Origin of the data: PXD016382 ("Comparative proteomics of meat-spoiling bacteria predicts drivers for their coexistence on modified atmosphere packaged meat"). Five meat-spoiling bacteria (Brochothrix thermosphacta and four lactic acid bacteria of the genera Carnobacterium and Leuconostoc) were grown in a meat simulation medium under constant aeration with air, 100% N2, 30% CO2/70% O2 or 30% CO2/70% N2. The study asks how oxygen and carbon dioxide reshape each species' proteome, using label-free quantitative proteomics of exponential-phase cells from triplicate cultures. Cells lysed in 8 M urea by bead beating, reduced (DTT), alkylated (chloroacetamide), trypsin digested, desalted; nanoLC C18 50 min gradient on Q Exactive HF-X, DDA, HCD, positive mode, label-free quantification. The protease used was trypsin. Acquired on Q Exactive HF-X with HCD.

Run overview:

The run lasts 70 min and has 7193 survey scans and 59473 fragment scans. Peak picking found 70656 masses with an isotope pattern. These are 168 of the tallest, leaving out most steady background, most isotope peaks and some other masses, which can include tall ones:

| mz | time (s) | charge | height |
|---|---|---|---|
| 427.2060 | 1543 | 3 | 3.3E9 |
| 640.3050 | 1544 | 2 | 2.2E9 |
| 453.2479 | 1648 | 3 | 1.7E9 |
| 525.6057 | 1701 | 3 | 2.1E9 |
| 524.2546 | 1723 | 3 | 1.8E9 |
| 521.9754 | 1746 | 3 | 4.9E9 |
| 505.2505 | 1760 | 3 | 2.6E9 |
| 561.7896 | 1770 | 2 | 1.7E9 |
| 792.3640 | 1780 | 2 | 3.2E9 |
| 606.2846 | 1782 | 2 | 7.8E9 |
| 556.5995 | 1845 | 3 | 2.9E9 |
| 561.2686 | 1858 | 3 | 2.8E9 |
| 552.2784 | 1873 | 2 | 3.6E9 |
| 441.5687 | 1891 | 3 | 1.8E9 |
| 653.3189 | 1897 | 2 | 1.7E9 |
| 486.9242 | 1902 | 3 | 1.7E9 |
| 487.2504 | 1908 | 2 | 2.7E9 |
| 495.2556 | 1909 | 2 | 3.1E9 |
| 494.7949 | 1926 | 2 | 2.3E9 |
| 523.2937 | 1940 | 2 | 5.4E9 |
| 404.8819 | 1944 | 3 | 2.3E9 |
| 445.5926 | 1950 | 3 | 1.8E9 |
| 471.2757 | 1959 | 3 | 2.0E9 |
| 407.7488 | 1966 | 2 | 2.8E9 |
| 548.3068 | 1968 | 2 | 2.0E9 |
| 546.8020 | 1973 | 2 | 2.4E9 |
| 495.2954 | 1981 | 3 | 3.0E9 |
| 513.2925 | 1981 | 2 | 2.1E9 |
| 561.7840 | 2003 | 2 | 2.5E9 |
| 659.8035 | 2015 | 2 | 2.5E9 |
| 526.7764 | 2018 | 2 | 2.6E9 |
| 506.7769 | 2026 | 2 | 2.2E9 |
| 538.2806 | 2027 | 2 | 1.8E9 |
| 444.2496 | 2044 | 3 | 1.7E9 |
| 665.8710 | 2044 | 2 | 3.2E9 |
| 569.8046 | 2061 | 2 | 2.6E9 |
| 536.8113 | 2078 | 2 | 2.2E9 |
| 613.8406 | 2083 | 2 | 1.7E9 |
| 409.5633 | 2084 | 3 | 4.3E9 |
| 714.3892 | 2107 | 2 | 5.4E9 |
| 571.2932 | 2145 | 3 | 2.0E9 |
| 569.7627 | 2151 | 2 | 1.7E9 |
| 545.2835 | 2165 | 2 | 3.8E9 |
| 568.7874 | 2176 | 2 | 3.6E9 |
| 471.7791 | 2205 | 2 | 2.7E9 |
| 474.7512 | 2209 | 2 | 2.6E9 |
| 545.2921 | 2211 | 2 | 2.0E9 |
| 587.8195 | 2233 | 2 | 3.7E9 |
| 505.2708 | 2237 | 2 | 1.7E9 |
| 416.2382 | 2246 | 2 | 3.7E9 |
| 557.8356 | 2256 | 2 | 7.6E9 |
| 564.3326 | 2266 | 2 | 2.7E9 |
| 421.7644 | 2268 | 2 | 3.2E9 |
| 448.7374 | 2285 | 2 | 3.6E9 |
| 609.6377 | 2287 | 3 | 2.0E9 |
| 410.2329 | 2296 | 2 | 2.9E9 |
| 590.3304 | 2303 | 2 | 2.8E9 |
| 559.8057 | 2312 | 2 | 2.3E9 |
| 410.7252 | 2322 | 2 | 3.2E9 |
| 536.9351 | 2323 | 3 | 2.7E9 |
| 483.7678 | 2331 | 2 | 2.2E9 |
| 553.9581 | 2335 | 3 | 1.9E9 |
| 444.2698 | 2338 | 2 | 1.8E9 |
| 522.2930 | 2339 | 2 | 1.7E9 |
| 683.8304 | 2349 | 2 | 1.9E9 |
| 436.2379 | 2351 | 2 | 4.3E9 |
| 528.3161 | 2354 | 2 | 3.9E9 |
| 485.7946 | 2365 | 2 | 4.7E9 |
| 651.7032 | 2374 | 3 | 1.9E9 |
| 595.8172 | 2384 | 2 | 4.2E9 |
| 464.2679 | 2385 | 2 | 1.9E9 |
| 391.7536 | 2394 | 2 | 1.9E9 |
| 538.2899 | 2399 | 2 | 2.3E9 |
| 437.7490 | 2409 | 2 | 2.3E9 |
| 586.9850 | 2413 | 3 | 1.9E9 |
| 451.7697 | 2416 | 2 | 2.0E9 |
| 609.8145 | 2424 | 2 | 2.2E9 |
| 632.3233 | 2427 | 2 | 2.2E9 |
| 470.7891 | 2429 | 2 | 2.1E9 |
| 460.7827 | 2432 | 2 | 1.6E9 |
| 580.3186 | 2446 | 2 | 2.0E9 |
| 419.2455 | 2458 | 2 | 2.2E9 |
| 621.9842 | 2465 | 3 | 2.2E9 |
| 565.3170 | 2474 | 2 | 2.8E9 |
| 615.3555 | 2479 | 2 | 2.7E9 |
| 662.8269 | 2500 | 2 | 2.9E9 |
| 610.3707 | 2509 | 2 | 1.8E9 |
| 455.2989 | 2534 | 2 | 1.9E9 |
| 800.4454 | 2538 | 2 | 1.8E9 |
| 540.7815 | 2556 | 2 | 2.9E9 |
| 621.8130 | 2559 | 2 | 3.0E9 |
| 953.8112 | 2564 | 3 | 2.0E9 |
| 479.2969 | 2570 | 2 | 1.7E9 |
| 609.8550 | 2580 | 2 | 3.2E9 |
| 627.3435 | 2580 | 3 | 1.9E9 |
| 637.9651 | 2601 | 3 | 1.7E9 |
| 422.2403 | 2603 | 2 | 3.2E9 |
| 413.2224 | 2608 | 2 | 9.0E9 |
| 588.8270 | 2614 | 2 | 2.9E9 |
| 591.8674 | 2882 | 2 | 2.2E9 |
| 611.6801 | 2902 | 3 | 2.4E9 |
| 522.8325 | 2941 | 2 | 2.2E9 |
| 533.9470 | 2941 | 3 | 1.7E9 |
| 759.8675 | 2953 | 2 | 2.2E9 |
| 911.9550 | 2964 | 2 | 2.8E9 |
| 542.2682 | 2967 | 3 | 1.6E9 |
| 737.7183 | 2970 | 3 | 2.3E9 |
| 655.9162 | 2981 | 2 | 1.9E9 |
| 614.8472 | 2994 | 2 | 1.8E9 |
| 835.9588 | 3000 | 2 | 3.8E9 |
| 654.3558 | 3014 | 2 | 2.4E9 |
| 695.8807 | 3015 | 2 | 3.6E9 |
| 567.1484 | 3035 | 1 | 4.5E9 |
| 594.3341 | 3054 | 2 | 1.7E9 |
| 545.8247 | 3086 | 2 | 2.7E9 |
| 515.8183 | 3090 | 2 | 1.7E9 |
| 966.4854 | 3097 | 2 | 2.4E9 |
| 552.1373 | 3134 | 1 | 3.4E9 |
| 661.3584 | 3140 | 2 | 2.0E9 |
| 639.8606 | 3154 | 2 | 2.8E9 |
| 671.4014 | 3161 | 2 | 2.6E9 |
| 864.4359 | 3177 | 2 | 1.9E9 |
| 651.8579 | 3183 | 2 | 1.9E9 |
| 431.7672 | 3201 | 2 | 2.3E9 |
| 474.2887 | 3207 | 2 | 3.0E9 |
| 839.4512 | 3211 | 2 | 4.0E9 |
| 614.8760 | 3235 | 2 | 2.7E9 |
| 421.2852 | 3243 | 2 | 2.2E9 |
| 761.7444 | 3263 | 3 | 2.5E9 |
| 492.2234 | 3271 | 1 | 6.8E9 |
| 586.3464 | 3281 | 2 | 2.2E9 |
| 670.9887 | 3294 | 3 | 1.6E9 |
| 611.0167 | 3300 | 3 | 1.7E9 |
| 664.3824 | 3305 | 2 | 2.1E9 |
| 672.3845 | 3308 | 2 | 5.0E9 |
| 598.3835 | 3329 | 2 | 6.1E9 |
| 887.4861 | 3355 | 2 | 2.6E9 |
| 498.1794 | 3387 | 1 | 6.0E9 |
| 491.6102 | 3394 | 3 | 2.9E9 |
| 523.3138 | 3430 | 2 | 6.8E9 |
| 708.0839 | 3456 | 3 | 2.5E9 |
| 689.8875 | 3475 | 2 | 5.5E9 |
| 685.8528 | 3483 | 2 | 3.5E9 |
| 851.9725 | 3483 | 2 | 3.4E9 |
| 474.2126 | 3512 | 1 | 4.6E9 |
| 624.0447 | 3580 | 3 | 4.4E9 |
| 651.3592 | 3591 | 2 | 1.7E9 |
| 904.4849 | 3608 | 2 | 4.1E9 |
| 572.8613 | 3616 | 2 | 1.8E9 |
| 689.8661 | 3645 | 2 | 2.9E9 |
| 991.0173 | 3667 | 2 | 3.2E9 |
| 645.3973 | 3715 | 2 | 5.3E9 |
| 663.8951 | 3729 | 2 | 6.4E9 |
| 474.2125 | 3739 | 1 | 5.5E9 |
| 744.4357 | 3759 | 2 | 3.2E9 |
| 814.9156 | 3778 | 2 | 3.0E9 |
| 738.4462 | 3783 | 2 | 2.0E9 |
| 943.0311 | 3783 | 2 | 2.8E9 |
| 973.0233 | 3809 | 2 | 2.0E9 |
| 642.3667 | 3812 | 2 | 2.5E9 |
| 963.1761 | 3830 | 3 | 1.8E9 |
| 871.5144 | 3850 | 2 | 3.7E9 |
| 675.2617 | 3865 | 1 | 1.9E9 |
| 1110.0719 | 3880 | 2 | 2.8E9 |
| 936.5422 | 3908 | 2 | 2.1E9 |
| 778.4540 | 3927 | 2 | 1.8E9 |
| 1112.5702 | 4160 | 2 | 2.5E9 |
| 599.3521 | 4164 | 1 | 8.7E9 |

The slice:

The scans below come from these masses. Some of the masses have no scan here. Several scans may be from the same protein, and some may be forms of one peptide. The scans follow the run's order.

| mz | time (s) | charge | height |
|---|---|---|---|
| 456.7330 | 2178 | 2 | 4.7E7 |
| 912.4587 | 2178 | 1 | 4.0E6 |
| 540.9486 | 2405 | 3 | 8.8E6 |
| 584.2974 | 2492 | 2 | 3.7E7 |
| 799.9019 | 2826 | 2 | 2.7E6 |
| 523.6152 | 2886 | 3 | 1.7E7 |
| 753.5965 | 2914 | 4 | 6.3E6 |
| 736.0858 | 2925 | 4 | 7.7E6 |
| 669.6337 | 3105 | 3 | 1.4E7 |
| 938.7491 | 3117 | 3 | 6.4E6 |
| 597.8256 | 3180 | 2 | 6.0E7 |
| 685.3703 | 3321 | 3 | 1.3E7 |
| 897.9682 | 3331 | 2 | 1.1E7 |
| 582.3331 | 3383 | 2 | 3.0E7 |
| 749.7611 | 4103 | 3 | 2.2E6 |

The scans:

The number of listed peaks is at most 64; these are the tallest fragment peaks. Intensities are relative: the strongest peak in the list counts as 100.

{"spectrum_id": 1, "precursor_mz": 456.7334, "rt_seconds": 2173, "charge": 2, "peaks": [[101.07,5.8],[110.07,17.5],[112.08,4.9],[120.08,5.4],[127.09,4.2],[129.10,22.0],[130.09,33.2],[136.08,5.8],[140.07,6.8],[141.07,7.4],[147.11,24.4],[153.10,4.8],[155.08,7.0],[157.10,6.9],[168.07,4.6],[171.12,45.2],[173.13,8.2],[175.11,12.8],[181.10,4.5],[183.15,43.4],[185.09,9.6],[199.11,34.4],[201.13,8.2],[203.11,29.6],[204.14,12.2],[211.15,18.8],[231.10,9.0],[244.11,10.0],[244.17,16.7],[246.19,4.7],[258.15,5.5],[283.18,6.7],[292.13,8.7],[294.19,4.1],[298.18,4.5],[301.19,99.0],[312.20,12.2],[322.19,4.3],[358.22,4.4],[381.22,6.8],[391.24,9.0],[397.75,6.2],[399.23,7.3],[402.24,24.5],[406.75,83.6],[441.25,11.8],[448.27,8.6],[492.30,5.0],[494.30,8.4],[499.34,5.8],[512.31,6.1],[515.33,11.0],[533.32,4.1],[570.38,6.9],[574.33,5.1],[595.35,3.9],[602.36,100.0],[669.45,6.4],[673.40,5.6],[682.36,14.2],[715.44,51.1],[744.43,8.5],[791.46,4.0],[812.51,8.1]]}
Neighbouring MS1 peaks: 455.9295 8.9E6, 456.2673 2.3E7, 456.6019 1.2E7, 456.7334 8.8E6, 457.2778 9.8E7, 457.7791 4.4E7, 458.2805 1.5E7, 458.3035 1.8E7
Fragment annotation: 130.09 (y1-17); 203.11 (a2); 147.11 (y1); 129.10 (y1-18); 244.17 (y2); 682.36 (y5); 391.24 (y3); 231.10 (b2); 136.08 (imm Y); 101.07 (imm Q); 120.08 (imm F)
Best match: TEYQFPK (prob. 0.90)
From: Glycoside hydrolase family 1 protein (MX635_02910, A0AAW8R6G2)
Further peaks fit a co-eluting peptide: TPISITPGK, 2+, precursor 457.28. Ions: 199.11 (b2); 204.14 (y2); 301.19 (y3); 312.20 (b3); 399.23 (b4); 402.24 (y4); 512.31 (b5); 515.33 (y5); 602.36 (y6); 715.44 (y7)

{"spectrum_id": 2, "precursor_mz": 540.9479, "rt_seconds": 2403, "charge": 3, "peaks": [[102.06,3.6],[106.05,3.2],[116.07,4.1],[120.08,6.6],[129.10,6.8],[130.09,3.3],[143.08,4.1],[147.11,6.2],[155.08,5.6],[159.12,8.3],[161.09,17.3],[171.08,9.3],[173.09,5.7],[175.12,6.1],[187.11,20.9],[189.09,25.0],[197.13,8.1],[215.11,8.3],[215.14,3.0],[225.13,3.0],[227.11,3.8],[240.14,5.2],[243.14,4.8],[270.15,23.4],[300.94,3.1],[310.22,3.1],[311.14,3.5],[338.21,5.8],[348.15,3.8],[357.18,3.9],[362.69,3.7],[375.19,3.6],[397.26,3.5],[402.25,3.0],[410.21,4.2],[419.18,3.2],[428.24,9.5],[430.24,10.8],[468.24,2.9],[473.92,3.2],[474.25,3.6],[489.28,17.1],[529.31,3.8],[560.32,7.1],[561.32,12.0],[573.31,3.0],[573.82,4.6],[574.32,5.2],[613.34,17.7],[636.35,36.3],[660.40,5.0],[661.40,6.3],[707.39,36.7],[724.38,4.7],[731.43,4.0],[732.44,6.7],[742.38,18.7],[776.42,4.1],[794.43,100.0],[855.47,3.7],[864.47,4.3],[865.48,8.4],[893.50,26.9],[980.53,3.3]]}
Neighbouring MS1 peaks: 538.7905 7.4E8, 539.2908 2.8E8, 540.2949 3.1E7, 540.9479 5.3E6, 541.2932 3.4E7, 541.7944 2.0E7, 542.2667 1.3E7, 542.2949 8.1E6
Fragment annotation: 270.15 (a3); 187.11 (y3(2+)); 430.24 (y4); 120.08 (imm F); 147.11 (y1); 173.09 (a2); 529.31 (y5); 102.06 (a1); 130.09 (y1-17)
Best match: EAPEKFFNQVGPEK as its M+1 isotope (prob. 0.30)
From: Glycoside hydrolase family 1 protein (MX635_02910, A0AAW8R6G2), if the peptide is right

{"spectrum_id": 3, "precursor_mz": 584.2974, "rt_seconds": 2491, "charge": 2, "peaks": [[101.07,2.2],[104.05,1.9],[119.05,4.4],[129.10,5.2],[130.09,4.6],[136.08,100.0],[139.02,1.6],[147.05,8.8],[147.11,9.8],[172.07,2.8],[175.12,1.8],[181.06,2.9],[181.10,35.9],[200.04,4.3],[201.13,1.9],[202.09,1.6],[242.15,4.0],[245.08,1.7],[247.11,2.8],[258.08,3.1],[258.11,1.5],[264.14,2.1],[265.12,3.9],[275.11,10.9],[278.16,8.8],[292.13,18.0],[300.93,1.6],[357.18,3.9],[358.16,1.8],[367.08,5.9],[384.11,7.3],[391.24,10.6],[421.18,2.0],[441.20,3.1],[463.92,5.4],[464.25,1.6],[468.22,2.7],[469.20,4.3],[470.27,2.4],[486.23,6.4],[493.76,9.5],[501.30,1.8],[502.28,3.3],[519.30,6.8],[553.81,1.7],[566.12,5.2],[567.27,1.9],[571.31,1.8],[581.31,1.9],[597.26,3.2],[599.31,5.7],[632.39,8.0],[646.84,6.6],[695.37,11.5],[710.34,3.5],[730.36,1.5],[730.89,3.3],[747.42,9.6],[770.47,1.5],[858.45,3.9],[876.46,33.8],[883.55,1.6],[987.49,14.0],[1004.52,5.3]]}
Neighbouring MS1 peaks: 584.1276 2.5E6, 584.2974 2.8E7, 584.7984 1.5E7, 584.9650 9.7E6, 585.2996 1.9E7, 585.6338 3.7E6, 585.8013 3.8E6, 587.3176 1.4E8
Fragment annotation: 136.08 (imm Y); 876.46 (y7); 292.13 (b2); 987.49 (y8-17); 275.11 (b2-17); 391.24 (y3); 147.11 (y1); 747.42 (y6); 493.76 (y8-18(2+)); 278.16 (y2); 632.39 (y5); 519.30 (y4); 486.23 (internal-QEDI); 1004.52 (y8); 129.10 (y1-18); 130.09 (y1-17); 242.15 (internal-IQ); 357.18 (internal-DIQ); 858.45 (y7-18); 502.28 (y4-17); 470.27 (internal-DIQL); 101.07 (imm Q); 264.14 (a2); 421.18 (b3); 104.05 (imm M); 501.30 (y4-18); 358.16 (internal-EDI); 245.08 (internal-ED); 258.11 (internal-QE)
Best match: YQEDIQLMK (prob. 0.99)
From: Glycoside hydrolase family 1 protein (MX635_02910, A0AAW8R6G2)

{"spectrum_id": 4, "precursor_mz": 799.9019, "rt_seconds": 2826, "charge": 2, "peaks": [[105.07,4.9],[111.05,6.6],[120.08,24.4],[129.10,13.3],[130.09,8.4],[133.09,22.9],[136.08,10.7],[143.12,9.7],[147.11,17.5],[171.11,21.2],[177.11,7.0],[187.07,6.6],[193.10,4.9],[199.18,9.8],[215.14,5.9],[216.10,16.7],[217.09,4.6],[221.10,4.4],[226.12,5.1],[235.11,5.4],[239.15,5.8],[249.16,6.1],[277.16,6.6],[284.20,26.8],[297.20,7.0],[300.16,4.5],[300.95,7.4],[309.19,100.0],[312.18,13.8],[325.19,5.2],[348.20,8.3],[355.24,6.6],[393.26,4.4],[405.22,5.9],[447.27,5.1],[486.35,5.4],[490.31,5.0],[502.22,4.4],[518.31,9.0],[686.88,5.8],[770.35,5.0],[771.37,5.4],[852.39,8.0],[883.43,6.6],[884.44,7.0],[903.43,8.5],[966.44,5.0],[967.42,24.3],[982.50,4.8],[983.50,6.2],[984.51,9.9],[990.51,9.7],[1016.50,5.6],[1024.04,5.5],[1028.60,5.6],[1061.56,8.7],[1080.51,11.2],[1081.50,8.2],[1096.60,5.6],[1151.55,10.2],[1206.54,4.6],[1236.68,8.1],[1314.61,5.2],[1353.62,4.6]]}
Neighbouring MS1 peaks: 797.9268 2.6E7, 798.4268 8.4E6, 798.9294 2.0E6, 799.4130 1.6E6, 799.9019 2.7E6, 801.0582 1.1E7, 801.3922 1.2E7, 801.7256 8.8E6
Fragment annotation: 120.08 (imm F); 147.11 (y1); 129.10 (y1-18); 136.08 (imm Y); 130.09 (y1-17); 187.07 (b2); 1206.54 (b10); 1353.62 (b11); 300.16 (b3); 393.26 (y3)
Best match: GEIEDDYRIDFVK (prob. 0.90)
From: Glycoside hydrolase family 1 protein (MX635_02910, A0AAW8R6G2)

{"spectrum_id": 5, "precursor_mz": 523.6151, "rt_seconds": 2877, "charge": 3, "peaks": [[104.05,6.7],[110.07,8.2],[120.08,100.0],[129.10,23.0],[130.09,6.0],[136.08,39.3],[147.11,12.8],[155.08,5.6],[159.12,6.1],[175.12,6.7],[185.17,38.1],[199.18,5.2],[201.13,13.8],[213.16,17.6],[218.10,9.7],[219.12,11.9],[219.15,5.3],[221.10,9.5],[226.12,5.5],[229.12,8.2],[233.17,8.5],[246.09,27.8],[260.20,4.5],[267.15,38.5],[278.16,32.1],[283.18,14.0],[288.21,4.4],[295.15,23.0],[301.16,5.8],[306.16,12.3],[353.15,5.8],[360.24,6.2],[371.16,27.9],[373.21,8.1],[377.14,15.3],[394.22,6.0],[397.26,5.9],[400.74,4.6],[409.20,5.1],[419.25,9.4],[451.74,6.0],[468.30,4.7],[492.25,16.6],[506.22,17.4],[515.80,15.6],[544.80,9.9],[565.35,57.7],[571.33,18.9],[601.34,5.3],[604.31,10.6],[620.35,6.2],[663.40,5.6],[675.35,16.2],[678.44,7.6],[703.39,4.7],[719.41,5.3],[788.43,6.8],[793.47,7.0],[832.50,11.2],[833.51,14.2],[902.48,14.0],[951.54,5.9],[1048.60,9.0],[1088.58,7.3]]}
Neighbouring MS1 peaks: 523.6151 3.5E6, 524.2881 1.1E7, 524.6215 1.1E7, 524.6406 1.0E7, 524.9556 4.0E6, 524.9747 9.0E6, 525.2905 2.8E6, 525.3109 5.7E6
Fragment annotation: 120.08 (imm F); 136.08 (imm Y); 675.35 (y6); 902.48 (y8); 604.31 (y5); 544.80 (y10(2+)); 221.10 (b2); 1088.58 (y10); 788.43 (y7); 175.12 (y1); 360.24 (y3); 451.74 (y8(2+)); 301.16 (internal-SVN); 601.34 (y11(2+)); 703.39 (y13(2+))
Best match: YGFISVNLAEDGKR (prob. 0.99)
From: Glycoside hydrolase family 1 protein (MX635_02910, A0AAW8R6G2)

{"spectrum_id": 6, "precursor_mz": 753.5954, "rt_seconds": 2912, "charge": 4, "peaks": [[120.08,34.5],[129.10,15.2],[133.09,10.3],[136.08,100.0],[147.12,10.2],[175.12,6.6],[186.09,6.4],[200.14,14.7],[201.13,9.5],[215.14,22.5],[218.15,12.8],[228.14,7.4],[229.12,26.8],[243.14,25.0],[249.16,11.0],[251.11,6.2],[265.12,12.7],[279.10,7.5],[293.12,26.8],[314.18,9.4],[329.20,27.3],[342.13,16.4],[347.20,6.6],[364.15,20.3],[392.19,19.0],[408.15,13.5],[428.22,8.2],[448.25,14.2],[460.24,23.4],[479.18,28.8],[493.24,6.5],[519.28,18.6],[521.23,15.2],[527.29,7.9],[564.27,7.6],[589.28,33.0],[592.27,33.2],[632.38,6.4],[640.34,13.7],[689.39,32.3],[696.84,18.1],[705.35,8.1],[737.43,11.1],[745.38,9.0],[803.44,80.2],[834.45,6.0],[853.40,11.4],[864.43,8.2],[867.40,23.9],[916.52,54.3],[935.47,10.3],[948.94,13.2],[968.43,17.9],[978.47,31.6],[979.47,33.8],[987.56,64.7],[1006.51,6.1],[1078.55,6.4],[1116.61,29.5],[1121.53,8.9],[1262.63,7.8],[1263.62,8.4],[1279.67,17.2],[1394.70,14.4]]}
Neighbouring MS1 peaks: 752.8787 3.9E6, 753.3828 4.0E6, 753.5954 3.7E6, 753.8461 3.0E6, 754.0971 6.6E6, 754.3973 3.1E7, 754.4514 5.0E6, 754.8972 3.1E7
Fragment annotation: 136.08 (imm Y); 120.08 (imm F); 589.28 (y5); 329.20 (y3); 867.40 (b16(2+)); 460.24 (y4); 364.15 (internal-FDT); 696.84 (b13(2+)); 968.43 (y8); 342.13 (internal-PED); 200.14 (b2); 408.15 (internal-EDY); 948.94 (b17(2+)); 853.40 (y7); 527.29 (b5); 175.12 (y1)
Best match: AKETPIDHTNGPMPEDYFDTYEMPGR (prob. 0.90)
From: Glycoside hydrolase family 1 protein (MX635_02910, A0AAW8R6G2)
Further peaks fit a co-eluting peptide: IDYEAINGLATEAK, 2+, precursor 754.39. Ions: 147.12 (y1); 218.15 (y2); 229.12 (b2); 347.20 (y3); 392.19 (b3); 448.25 (y4); 519.28 (y5); 521.23 (b4); 592.27 (b5); 689.39 (y7); 705.35 (b6); 803.44 (y8); 916.52 (y9); 987.56 (y10); 1116.61 (y11); 1279.67 (y12); 1394.70 (y13)

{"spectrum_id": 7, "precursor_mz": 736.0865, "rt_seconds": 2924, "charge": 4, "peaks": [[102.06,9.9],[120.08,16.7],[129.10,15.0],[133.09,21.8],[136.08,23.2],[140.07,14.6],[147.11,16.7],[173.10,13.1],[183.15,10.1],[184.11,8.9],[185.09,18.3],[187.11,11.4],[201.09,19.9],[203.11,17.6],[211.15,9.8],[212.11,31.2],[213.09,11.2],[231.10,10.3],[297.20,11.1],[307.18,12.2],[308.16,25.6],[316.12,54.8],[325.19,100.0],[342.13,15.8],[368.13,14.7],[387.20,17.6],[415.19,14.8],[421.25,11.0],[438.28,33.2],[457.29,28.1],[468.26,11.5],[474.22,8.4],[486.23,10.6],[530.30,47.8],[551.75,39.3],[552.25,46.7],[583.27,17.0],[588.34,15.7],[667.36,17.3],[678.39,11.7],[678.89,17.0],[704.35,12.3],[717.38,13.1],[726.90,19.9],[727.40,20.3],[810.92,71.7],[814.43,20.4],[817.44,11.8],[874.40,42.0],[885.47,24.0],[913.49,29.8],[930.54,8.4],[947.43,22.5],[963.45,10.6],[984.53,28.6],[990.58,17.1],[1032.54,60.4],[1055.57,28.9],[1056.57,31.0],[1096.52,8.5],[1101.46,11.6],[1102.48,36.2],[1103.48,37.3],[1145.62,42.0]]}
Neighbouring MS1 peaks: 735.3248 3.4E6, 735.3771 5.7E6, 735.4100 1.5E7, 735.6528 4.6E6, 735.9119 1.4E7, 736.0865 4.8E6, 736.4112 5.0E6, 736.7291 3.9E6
Fragment annotation: 874.40 (y14(2+)); 1103.48 (b19-18(2+)); 457.29 (y4); 136.08 (imm Y); 947.43 (b9-18); 203.11 (a2); 583.27 (y14(3+)); 120.08 (imm F); 147.11 (y1); 342.13 (internal-PED); 588.34 (y5); 129.10 (y1-18); 717.38 (y6); 213.09 (b2-18); 231.10 (b2); 102.06 (a1); 1096.52 (y9); 474.22 (b9-18(2+))
Best match: ETPIDHTNGPMPEDYFDTYEMPGRK as its M+1 isotope (prob. 0.90)
From: Glycoside hydrolase family 1 protein (MX635_02910, A0AAW8R6G2)

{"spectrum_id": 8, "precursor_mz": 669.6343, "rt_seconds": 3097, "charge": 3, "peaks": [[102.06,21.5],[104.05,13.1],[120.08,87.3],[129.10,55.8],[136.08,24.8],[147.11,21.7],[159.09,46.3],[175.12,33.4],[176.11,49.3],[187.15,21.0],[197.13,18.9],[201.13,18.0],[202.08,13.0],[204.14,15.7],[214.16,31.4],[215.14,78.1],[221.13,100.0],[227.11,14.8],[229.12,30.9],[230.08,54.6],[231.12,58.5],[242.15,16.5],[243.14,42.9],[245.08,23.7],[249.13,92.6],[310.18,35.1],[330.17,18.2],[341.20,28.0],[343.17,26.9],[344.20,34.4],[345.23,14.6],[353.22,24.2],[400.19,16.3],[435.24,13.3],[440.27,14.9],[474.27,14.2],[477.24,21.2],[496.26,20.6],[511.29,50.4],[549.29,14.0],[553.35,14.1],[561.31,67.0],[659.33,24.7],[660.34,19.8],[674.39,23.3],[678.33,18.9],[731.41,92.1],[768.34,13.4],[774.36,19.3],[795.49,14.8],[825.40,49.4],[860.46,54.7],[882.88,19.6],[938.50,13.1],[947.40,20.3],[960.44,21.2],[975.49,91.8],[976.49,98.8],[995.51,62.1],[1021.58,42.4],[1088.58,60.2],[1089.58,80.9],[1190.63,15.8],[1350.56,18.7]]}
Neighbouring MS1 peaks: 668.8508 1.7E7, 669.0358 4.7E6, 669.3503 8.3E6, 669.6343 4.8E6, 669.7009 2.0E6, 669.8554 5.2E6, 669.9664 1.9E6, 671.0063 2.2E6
Fragment annotation: 215.14 (a2); 129.10 (y1-18); 159.09 (imm W); 243.14 (b2); 310.18 (y2); 136.08 (imm Y); 659.33 (y4); 147.11 (y1); 102.06 (imm E); 960.44 (y6); 496.26 (y3); 947.40 (y15(2+)); 882.88 (y14(2+)); 774.36 (y5); 1350.56 (y10); 330.17 (y4(2+)); 768.34 (y12(2+)); 104.05 (imm M)
Best match: IENDGKGDSMWDYWYK (prob. 0.99)
From: Glycoside hydrolase family 1 protein (MX635_02910, A0AAW8R6G2)
Further peaks fit a co-eluting peptide: FTLDEGLSEAVR, 2+, precursor 668.85. Ions: 175.12 (y1); 249.13 (b2); 345.23 (y3); 474.27 (y4); 477.24 (b4); 561.31 (y5); 674.39 (y6); 731.41 (y7); 860.46 (y8); 975.49 (y9); 1088.58 (y10)

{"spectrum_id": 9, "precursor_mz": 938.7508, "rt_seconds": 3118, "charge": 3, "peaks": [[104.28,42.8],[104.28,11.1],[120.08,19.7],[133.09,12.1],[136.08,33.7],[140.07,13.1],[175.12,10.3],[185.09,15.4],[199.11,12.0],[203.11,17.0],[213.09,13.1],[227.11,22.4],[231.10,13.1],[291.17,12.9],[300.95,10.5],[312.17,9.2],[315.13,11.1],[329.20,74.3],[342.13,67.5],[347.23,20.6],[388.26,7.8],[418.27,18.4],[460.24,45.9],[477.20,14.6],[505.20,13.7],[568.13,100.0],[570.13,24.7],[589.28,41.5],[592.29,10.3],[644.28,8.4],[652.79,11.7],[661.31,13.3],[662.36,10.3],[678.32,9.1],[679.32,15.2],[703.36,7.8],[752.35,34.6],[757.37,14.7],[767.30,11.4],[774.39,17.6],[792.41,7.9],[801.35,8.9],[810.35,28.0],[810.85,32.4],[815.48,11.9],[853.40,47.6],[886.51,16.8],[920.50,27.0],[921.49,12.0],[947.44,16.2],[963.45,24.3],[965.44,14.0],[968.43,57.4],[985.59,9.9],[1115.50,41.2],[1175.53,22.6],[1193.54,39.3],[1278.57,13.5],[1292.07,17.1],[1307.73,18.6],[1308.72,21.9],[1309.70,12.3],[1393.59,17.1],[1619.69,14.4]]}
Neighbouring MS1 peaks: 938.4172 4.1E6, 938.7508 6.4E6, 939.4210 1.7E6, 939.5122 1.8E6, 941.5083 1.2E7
Fragment annotation: 329.20 (y3); 342.13 (internal-PED); 968.43 (y8); 853.40 (y7); 460.24 (y4); 589.28 (y5); 1115.50 (y9); 1193.54 (b11); 752.35 (y6); 136.08 (imm Y); 810.85 (y13(2+) iso1); 810.35 (y13(2+)); 1175.53 (b11-18); 227.11 (internal-PE); 120.08 (imm F); 1393.59 (y11); 203.11 (a2); 947.44 (b9-18); 1619.69 (y13); 965.44 (b9); 505.20 (internal-PEDY); 1278.57 (y10); 231.10 (b2); 213.09 (b2-18); 199.11 (internal-TP); 767.30 (internal-PEDYFD); 175.12 (y1); 312.17 (y3-17); 801.35 (y13-18(2+))
Best match: ETPIDHTNGPMPEDYFDTYEMPGR as its M+2 isotope (prob. 0.99)
From: Glycoside hydrolase family 1 protein (MX635_02910, A0AAW8R6G2)

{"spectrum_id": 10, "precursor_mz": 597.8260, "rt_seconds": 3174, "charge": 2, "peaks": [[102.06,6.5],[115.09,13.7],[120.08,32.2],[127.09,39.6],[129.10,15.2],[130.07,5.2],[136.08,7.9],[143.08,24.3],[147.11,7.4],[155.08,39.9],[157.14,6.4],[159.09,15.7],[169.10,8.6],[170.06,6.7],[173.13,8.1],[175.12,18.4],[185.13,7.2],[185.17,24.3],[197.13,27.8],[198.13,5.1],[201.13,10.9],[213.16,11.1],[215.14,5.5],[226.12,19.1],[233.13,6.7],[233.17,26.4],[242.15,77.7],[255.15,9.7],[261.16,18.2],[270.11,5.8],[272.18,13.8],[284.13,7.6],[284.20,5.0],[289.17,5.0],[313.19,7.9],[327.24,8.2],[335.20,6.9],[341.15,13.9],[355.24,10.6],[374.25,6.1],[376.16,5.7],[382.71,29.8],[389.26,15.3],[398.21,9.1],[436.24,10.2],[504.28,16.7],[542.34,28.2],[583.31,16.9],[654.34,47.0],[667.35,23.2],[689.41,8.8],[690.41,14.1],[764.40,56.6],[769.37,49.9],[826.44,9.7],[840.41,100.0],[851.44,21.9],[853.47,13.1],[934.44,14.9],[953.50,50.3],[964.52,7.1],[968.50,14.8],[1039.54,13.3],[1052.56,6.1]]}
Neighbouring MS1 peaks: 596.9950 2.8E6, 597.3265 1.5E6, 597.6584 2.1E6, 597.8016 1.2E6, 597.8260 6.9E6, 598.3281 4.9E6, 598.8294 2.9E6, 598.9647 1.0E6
Fragment annotation: 840.41 (y7); 242.15 (b3); 953.50 (y8); 769.37 (y6); 654.34 (y5); 120.08 (imm F); 143.08 (b2); 175.12 (y1); 583.31 (y4); 115.09 (a2); 355.24 (b4); 436.24 (y3); 327.24 (a4); 1052.56 (y9); 284.20 (internal-AVI); 289.17 (y2)
Best match: AAVIADAFFNR (prob. 0.99)
From: Glycoside hydrolase family 1 protein (MX635_02910, A0AAW8R6G2)

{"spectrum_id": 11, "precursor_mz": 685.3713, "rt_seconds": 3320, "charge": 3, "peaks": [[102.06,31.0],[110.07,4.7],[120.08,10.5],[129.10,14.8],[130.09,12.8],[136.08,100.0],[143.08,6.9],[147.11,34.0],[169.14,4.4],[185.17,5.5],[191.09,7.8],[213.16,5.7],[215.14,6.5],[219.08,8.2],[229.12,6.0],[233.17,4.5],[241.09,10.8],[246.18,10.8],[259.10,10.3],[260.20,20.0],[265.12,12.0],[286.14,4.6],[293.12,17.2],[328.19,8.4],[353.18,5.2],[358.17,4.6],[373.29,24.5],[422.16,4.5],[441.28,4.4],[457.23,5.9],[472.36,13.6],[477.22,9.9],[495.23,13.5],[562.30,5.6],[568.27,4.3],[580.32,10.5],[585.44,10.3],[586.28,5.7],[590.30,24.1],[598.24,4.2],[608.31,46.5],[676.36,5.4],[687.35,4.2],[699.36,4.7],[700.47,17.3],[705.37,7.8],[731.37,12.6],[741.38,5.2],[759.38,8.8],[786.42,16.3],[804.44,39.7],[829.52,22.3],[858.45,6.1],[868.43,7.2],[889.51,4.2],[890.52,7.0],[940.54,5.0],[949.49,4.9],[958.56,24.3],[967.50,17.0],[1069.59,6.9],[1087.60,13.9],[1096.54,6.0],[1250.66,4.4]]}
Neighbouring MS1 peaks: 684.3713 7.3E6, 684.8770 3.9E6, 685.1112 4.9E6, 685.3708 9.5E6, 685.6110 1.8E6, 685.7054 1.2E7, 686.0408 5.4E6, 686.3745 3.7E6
Fragment annotation: 136.08 (imm Y); 608.31 (b5); 804.44 (b7); 147.11 (y1); 102.06 (a1); 373.29 (y3); 958.56 (y8); 590.30 (b5-18); 829.52 (y7); 260.20 (y2); 700.47 (y6); 293.12 (internal-YE); 967.50 (b8); 786.42 (b7-18); 129.10 (y1-18); 1087.60 (y9); 472.36 (y4); 495.23 (b4); 130.09 (y1-17); 265.12 (internal-YE-28); 241.09 (internal-EE-18); 580.32 (a5); 585.44 (y5); 259.10 (internal-EE); 477.22 (b4-18); 328.19 (internal-DLV); 705.37 (b6); 1069.59 (y9-18); 215.14 (a2); 1096.54 (b9); 229.12 (internal-ID); 457.23 (internal-EDLV); 213.16 (internal-LV); 185.17 (internal-LV-28); 353.18 (b6(2+)); 940.54 (y8-18); 949.49 (b8-18); 110.07 (imm H); 358.17 (b3); 422.16 (internal-YEE); 1250.66 (y10); 441.28 (internal-DLVI); 687.35 (b6-18)
Best match: EIDHLPVYEEEDLVIIK (prob. 0.99)
From: Glycoside hydrolase family 1 protein (MX635_02910, A0AAW8R6G2)

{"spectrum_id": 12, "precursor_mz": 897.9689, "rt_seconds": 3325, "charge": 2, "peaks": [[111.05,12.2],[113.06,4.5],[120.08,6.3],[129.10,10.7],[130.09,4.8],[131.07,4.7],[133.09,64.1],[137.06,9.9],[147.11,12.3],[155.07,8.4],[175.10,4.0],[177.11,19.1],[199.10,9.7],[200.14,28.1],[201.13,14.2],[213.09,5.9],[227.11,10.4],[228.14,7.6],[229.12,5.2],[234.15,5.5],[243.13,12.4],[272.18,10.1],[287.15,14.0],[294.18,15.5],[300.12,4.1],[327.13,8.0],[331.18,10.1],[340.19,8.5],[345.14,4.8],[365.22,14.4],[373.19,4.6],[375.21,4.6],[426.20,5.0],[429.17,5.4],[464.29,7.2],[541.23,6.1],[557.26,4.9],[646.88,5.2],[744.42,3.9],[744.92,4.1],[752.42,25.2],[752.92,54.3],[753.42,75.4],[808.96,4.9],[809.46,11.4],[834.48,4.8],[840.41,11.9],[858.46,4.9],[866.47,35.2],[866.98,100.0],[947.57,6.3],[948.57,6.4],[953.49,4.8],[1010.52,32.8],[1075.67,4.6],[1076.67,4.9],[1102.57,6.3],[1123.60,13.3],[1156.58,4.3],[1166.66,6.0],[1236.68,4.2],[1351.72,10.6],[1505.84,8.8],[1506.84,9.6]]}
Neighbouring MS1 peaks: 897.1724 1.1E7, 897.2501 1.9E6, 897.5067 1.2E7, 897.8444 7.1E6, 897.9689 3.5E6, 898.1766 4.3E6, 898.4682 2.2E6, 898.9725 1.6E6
Fragment annotation: 1010.52 (y8); 1123.60 (y9); 840.41 (y6); 1351.72 (y11); 272.18 (y2); 327.13 (b3-18); 541.23 (b5-18); 426.20 (b4-18); 345.14 (b3); 953.49 (y7); 1236.68 (y10)
Best match: ENTVDLLGINYYQPR (prob. 0.90)
From: Glycoside hydrolase family 1 protein (MX635_02910, A0AAW8R6G2)

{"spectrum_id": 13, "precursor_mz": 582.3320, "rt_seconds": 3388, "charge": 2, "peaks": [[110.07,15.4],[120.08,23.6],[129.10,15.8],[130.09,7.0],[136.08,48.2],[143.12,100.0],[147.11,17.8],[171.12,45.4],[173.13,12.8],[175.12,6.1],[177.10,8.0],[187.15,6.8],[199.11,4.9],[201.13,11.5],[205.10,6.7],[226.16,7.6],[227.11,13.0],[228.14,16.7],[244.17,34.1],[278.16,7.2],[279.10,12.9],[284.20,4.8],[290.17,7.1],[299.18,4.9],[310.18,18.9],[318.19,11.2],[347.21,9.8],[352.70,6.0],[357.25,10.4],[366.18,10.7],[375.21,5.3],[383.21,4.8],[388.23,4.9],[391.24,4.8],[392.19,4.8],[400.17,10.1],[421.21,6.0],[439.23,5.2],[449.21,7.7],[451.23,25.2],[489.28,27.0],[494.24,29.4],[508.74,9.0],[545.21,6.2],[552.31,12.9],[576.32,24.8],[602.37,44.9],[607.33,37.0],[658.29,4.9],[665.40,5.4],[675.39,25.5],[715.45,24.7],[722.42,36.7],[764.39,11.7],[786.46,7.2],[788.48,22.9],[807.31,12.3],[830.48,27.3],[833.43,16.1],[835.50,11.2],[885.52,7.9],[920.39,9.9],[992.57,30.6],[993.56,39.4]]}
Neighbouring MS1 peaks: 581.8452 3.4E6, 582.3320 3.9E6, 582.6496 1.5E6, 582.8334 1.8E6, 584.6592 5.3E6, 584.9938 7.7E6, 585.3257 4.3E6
Fragment annotation: 143.12 (a2); 136.08 (imm Y); 171.12 (b2); 602.37 (y5); 830.48 (y7); 489.28 (y4); 715.45 (y6); 449.21 (b4); 175.12 (y1); 421.21 (a4); 388.23 (y3)
Best match: GIYDILTNVR (prob. 0.99)
From: Glycoside hydrolase family 1 protein (MX635_02910, A0AAW8R6G2)
Further peaks fit a co-eluting peptide: AVGFLVGQIMK, 2+, precursor 581.85. Ions: 147.11 (y1); 228.14 (b3); 278.16 (y2); 375.21 (b4); 391.24 (y3); 576.32 (y5); 675.39 (y6); 788.48 (y7); 992.57 (y9)

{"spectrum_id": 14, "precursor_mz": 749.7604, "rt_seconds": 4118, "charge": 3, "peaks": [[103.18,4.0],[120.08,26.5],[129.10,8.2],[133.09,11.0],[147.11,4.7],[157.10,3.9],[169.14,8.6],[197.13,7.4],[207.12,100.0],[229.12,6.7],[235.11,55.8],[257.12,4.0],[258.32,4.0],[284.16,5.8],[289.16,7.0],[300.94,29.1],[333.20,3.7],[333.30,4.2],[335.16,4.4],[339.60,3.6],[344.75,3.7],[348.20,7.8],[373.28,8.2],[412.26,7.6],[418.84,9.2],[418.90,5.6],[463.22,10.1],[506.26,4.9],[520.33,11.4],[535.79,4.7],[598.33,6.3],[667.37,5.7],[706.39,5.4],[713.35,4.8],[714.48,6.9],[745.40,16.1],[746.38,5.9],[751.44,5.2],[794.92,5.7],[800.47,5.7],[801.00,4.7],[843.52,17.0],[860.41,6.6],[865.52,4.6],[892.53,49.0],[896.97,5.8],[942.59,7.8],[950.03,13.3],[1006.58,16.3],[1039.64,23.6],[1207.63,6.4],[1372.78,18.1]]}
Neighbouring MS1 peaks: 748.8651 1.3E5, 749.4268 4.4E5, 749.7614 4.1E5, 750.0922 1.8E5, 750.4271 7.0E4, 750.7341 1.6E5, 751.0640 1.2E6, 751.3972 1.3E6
Fragment annotation: 207.12 (a2); 235.11 (b2); 892.53 (y16(2+)); 120.08 (imm F); 1039.64 (y9); 1372.78 (y12); 843.52 (y7); 1006.58 (y18(2+)); 950.03 (y17(2+)); 520.33 (y9(2+)); 463.22 (b4); 169.14 (internal-PV-28); 373.28 (y3); 129.10 (y1-18); 348.20 (b3); 942.59 (y8); 197.13 (internal-PV); 714.48 (y6); 229.12 (internal-LD); 598.33 (internal-PSVKGE); 746.38 (b7); 284.16 (internal-PSV); 800.47 (y14(2+)); 667.37 (internal-PVELVE); 147.11 (y1)
Best match: SFLDPSVKGEFPVELVELLK as its M+1 isotope (prob. 0.99)
From: Glycoside hydrolase family 1 protein (MX635_02910, A0AAW8R6G2)

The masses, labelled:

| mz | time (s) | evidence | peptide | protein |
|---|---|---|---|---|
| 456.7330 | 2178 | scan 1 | TEYQFPK | Glycoside hydrolase family 1 protein (A0AAW8R6G2) |
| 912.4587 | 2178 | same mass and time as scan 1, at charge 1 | TEYQFPK | Glycoside hydrolase family 1 protein (A0AAW8R6G2) |
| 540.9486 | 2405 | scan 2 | EAPEKFFNQVGPEK as its M+1 isotope (only a guess) | Glycoside hydrolase family 1 protein (A0AAW8R6G2), if the peptide is right |
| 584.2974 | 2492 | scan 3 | YQEDIQLMK | Glycoside hydrolase family 1 protein (A0AAW8R6G2) |
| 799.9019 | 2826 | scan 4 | GEIEDDYRIDFVK | Glycoside hydrolase family 1 protein (A0AAW8R6G2) |
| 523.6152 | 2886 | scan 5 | YGFISVNLAEDGKR | Glycoside hydrolase family 1 protein (A0AAW8R6G2) |
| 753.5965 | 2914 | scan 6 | AKETPIDHTNGPMPEDYFDTYEMPGR | Glycoside hydrolase family 1 protein (A0AAW8R6G2) |
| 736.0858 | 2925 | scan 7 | ETPIDHTNGPMPEDYFDTYEMPGRK as its M+1 isotope | Glycoside hydrolase family 1 protein (A0AAW8R6G2) |
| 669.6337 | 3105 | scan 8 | IENDGKGDSMWDYWYK | Glycoside hydrolase family 1 protein (A0AAW8R6G2) |
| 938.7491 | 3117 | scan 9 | ETPIDHTNGPMPEDYFDTYEMPGR as its M+2 isotope | Glycoside hydrolase family 1 protein (A0AAW8R6G2) |
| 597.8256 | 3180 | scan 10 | AAVIADAFFNR | Glycoside hydrolase family 1 protein (A0AAW8R6G2) |
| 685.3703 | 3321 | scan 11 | EIDHLPVYEEEDLVIIK | Glycoside hydrolase family 1 protein (A0AAW8R6G2) |
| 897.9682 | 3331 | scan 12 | ENTVDLLGINYYQPR | Glycoside hydrolase family 1 protein (A0AAW8R6G2) |
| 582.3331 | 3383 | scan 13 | GIYDILTNVR | Glycoside hydrolase family 1 protein (A0AAW8R6G2) |
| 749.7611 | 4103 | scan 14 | SFLDPSVKGEFPVELVELLK as its M+1 isotope | Glycoside hydrolase family 1 protein (A0AAW8R6G2) |

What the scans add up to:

- Scans 1, 3, 4, 5, 6, 7, 8, 9, 10, 11, 12, 13 and 14: 13 peptides of Glycoside hydrolase family 1 protein (MX635_02910, A0AAW8R6G2). These scans cover residues 5-11, 28-43, 65-73, 243-305, 309-335, 348-357, 385-397 and 435-448 of its 468 residues. Scan 2 may belong here too.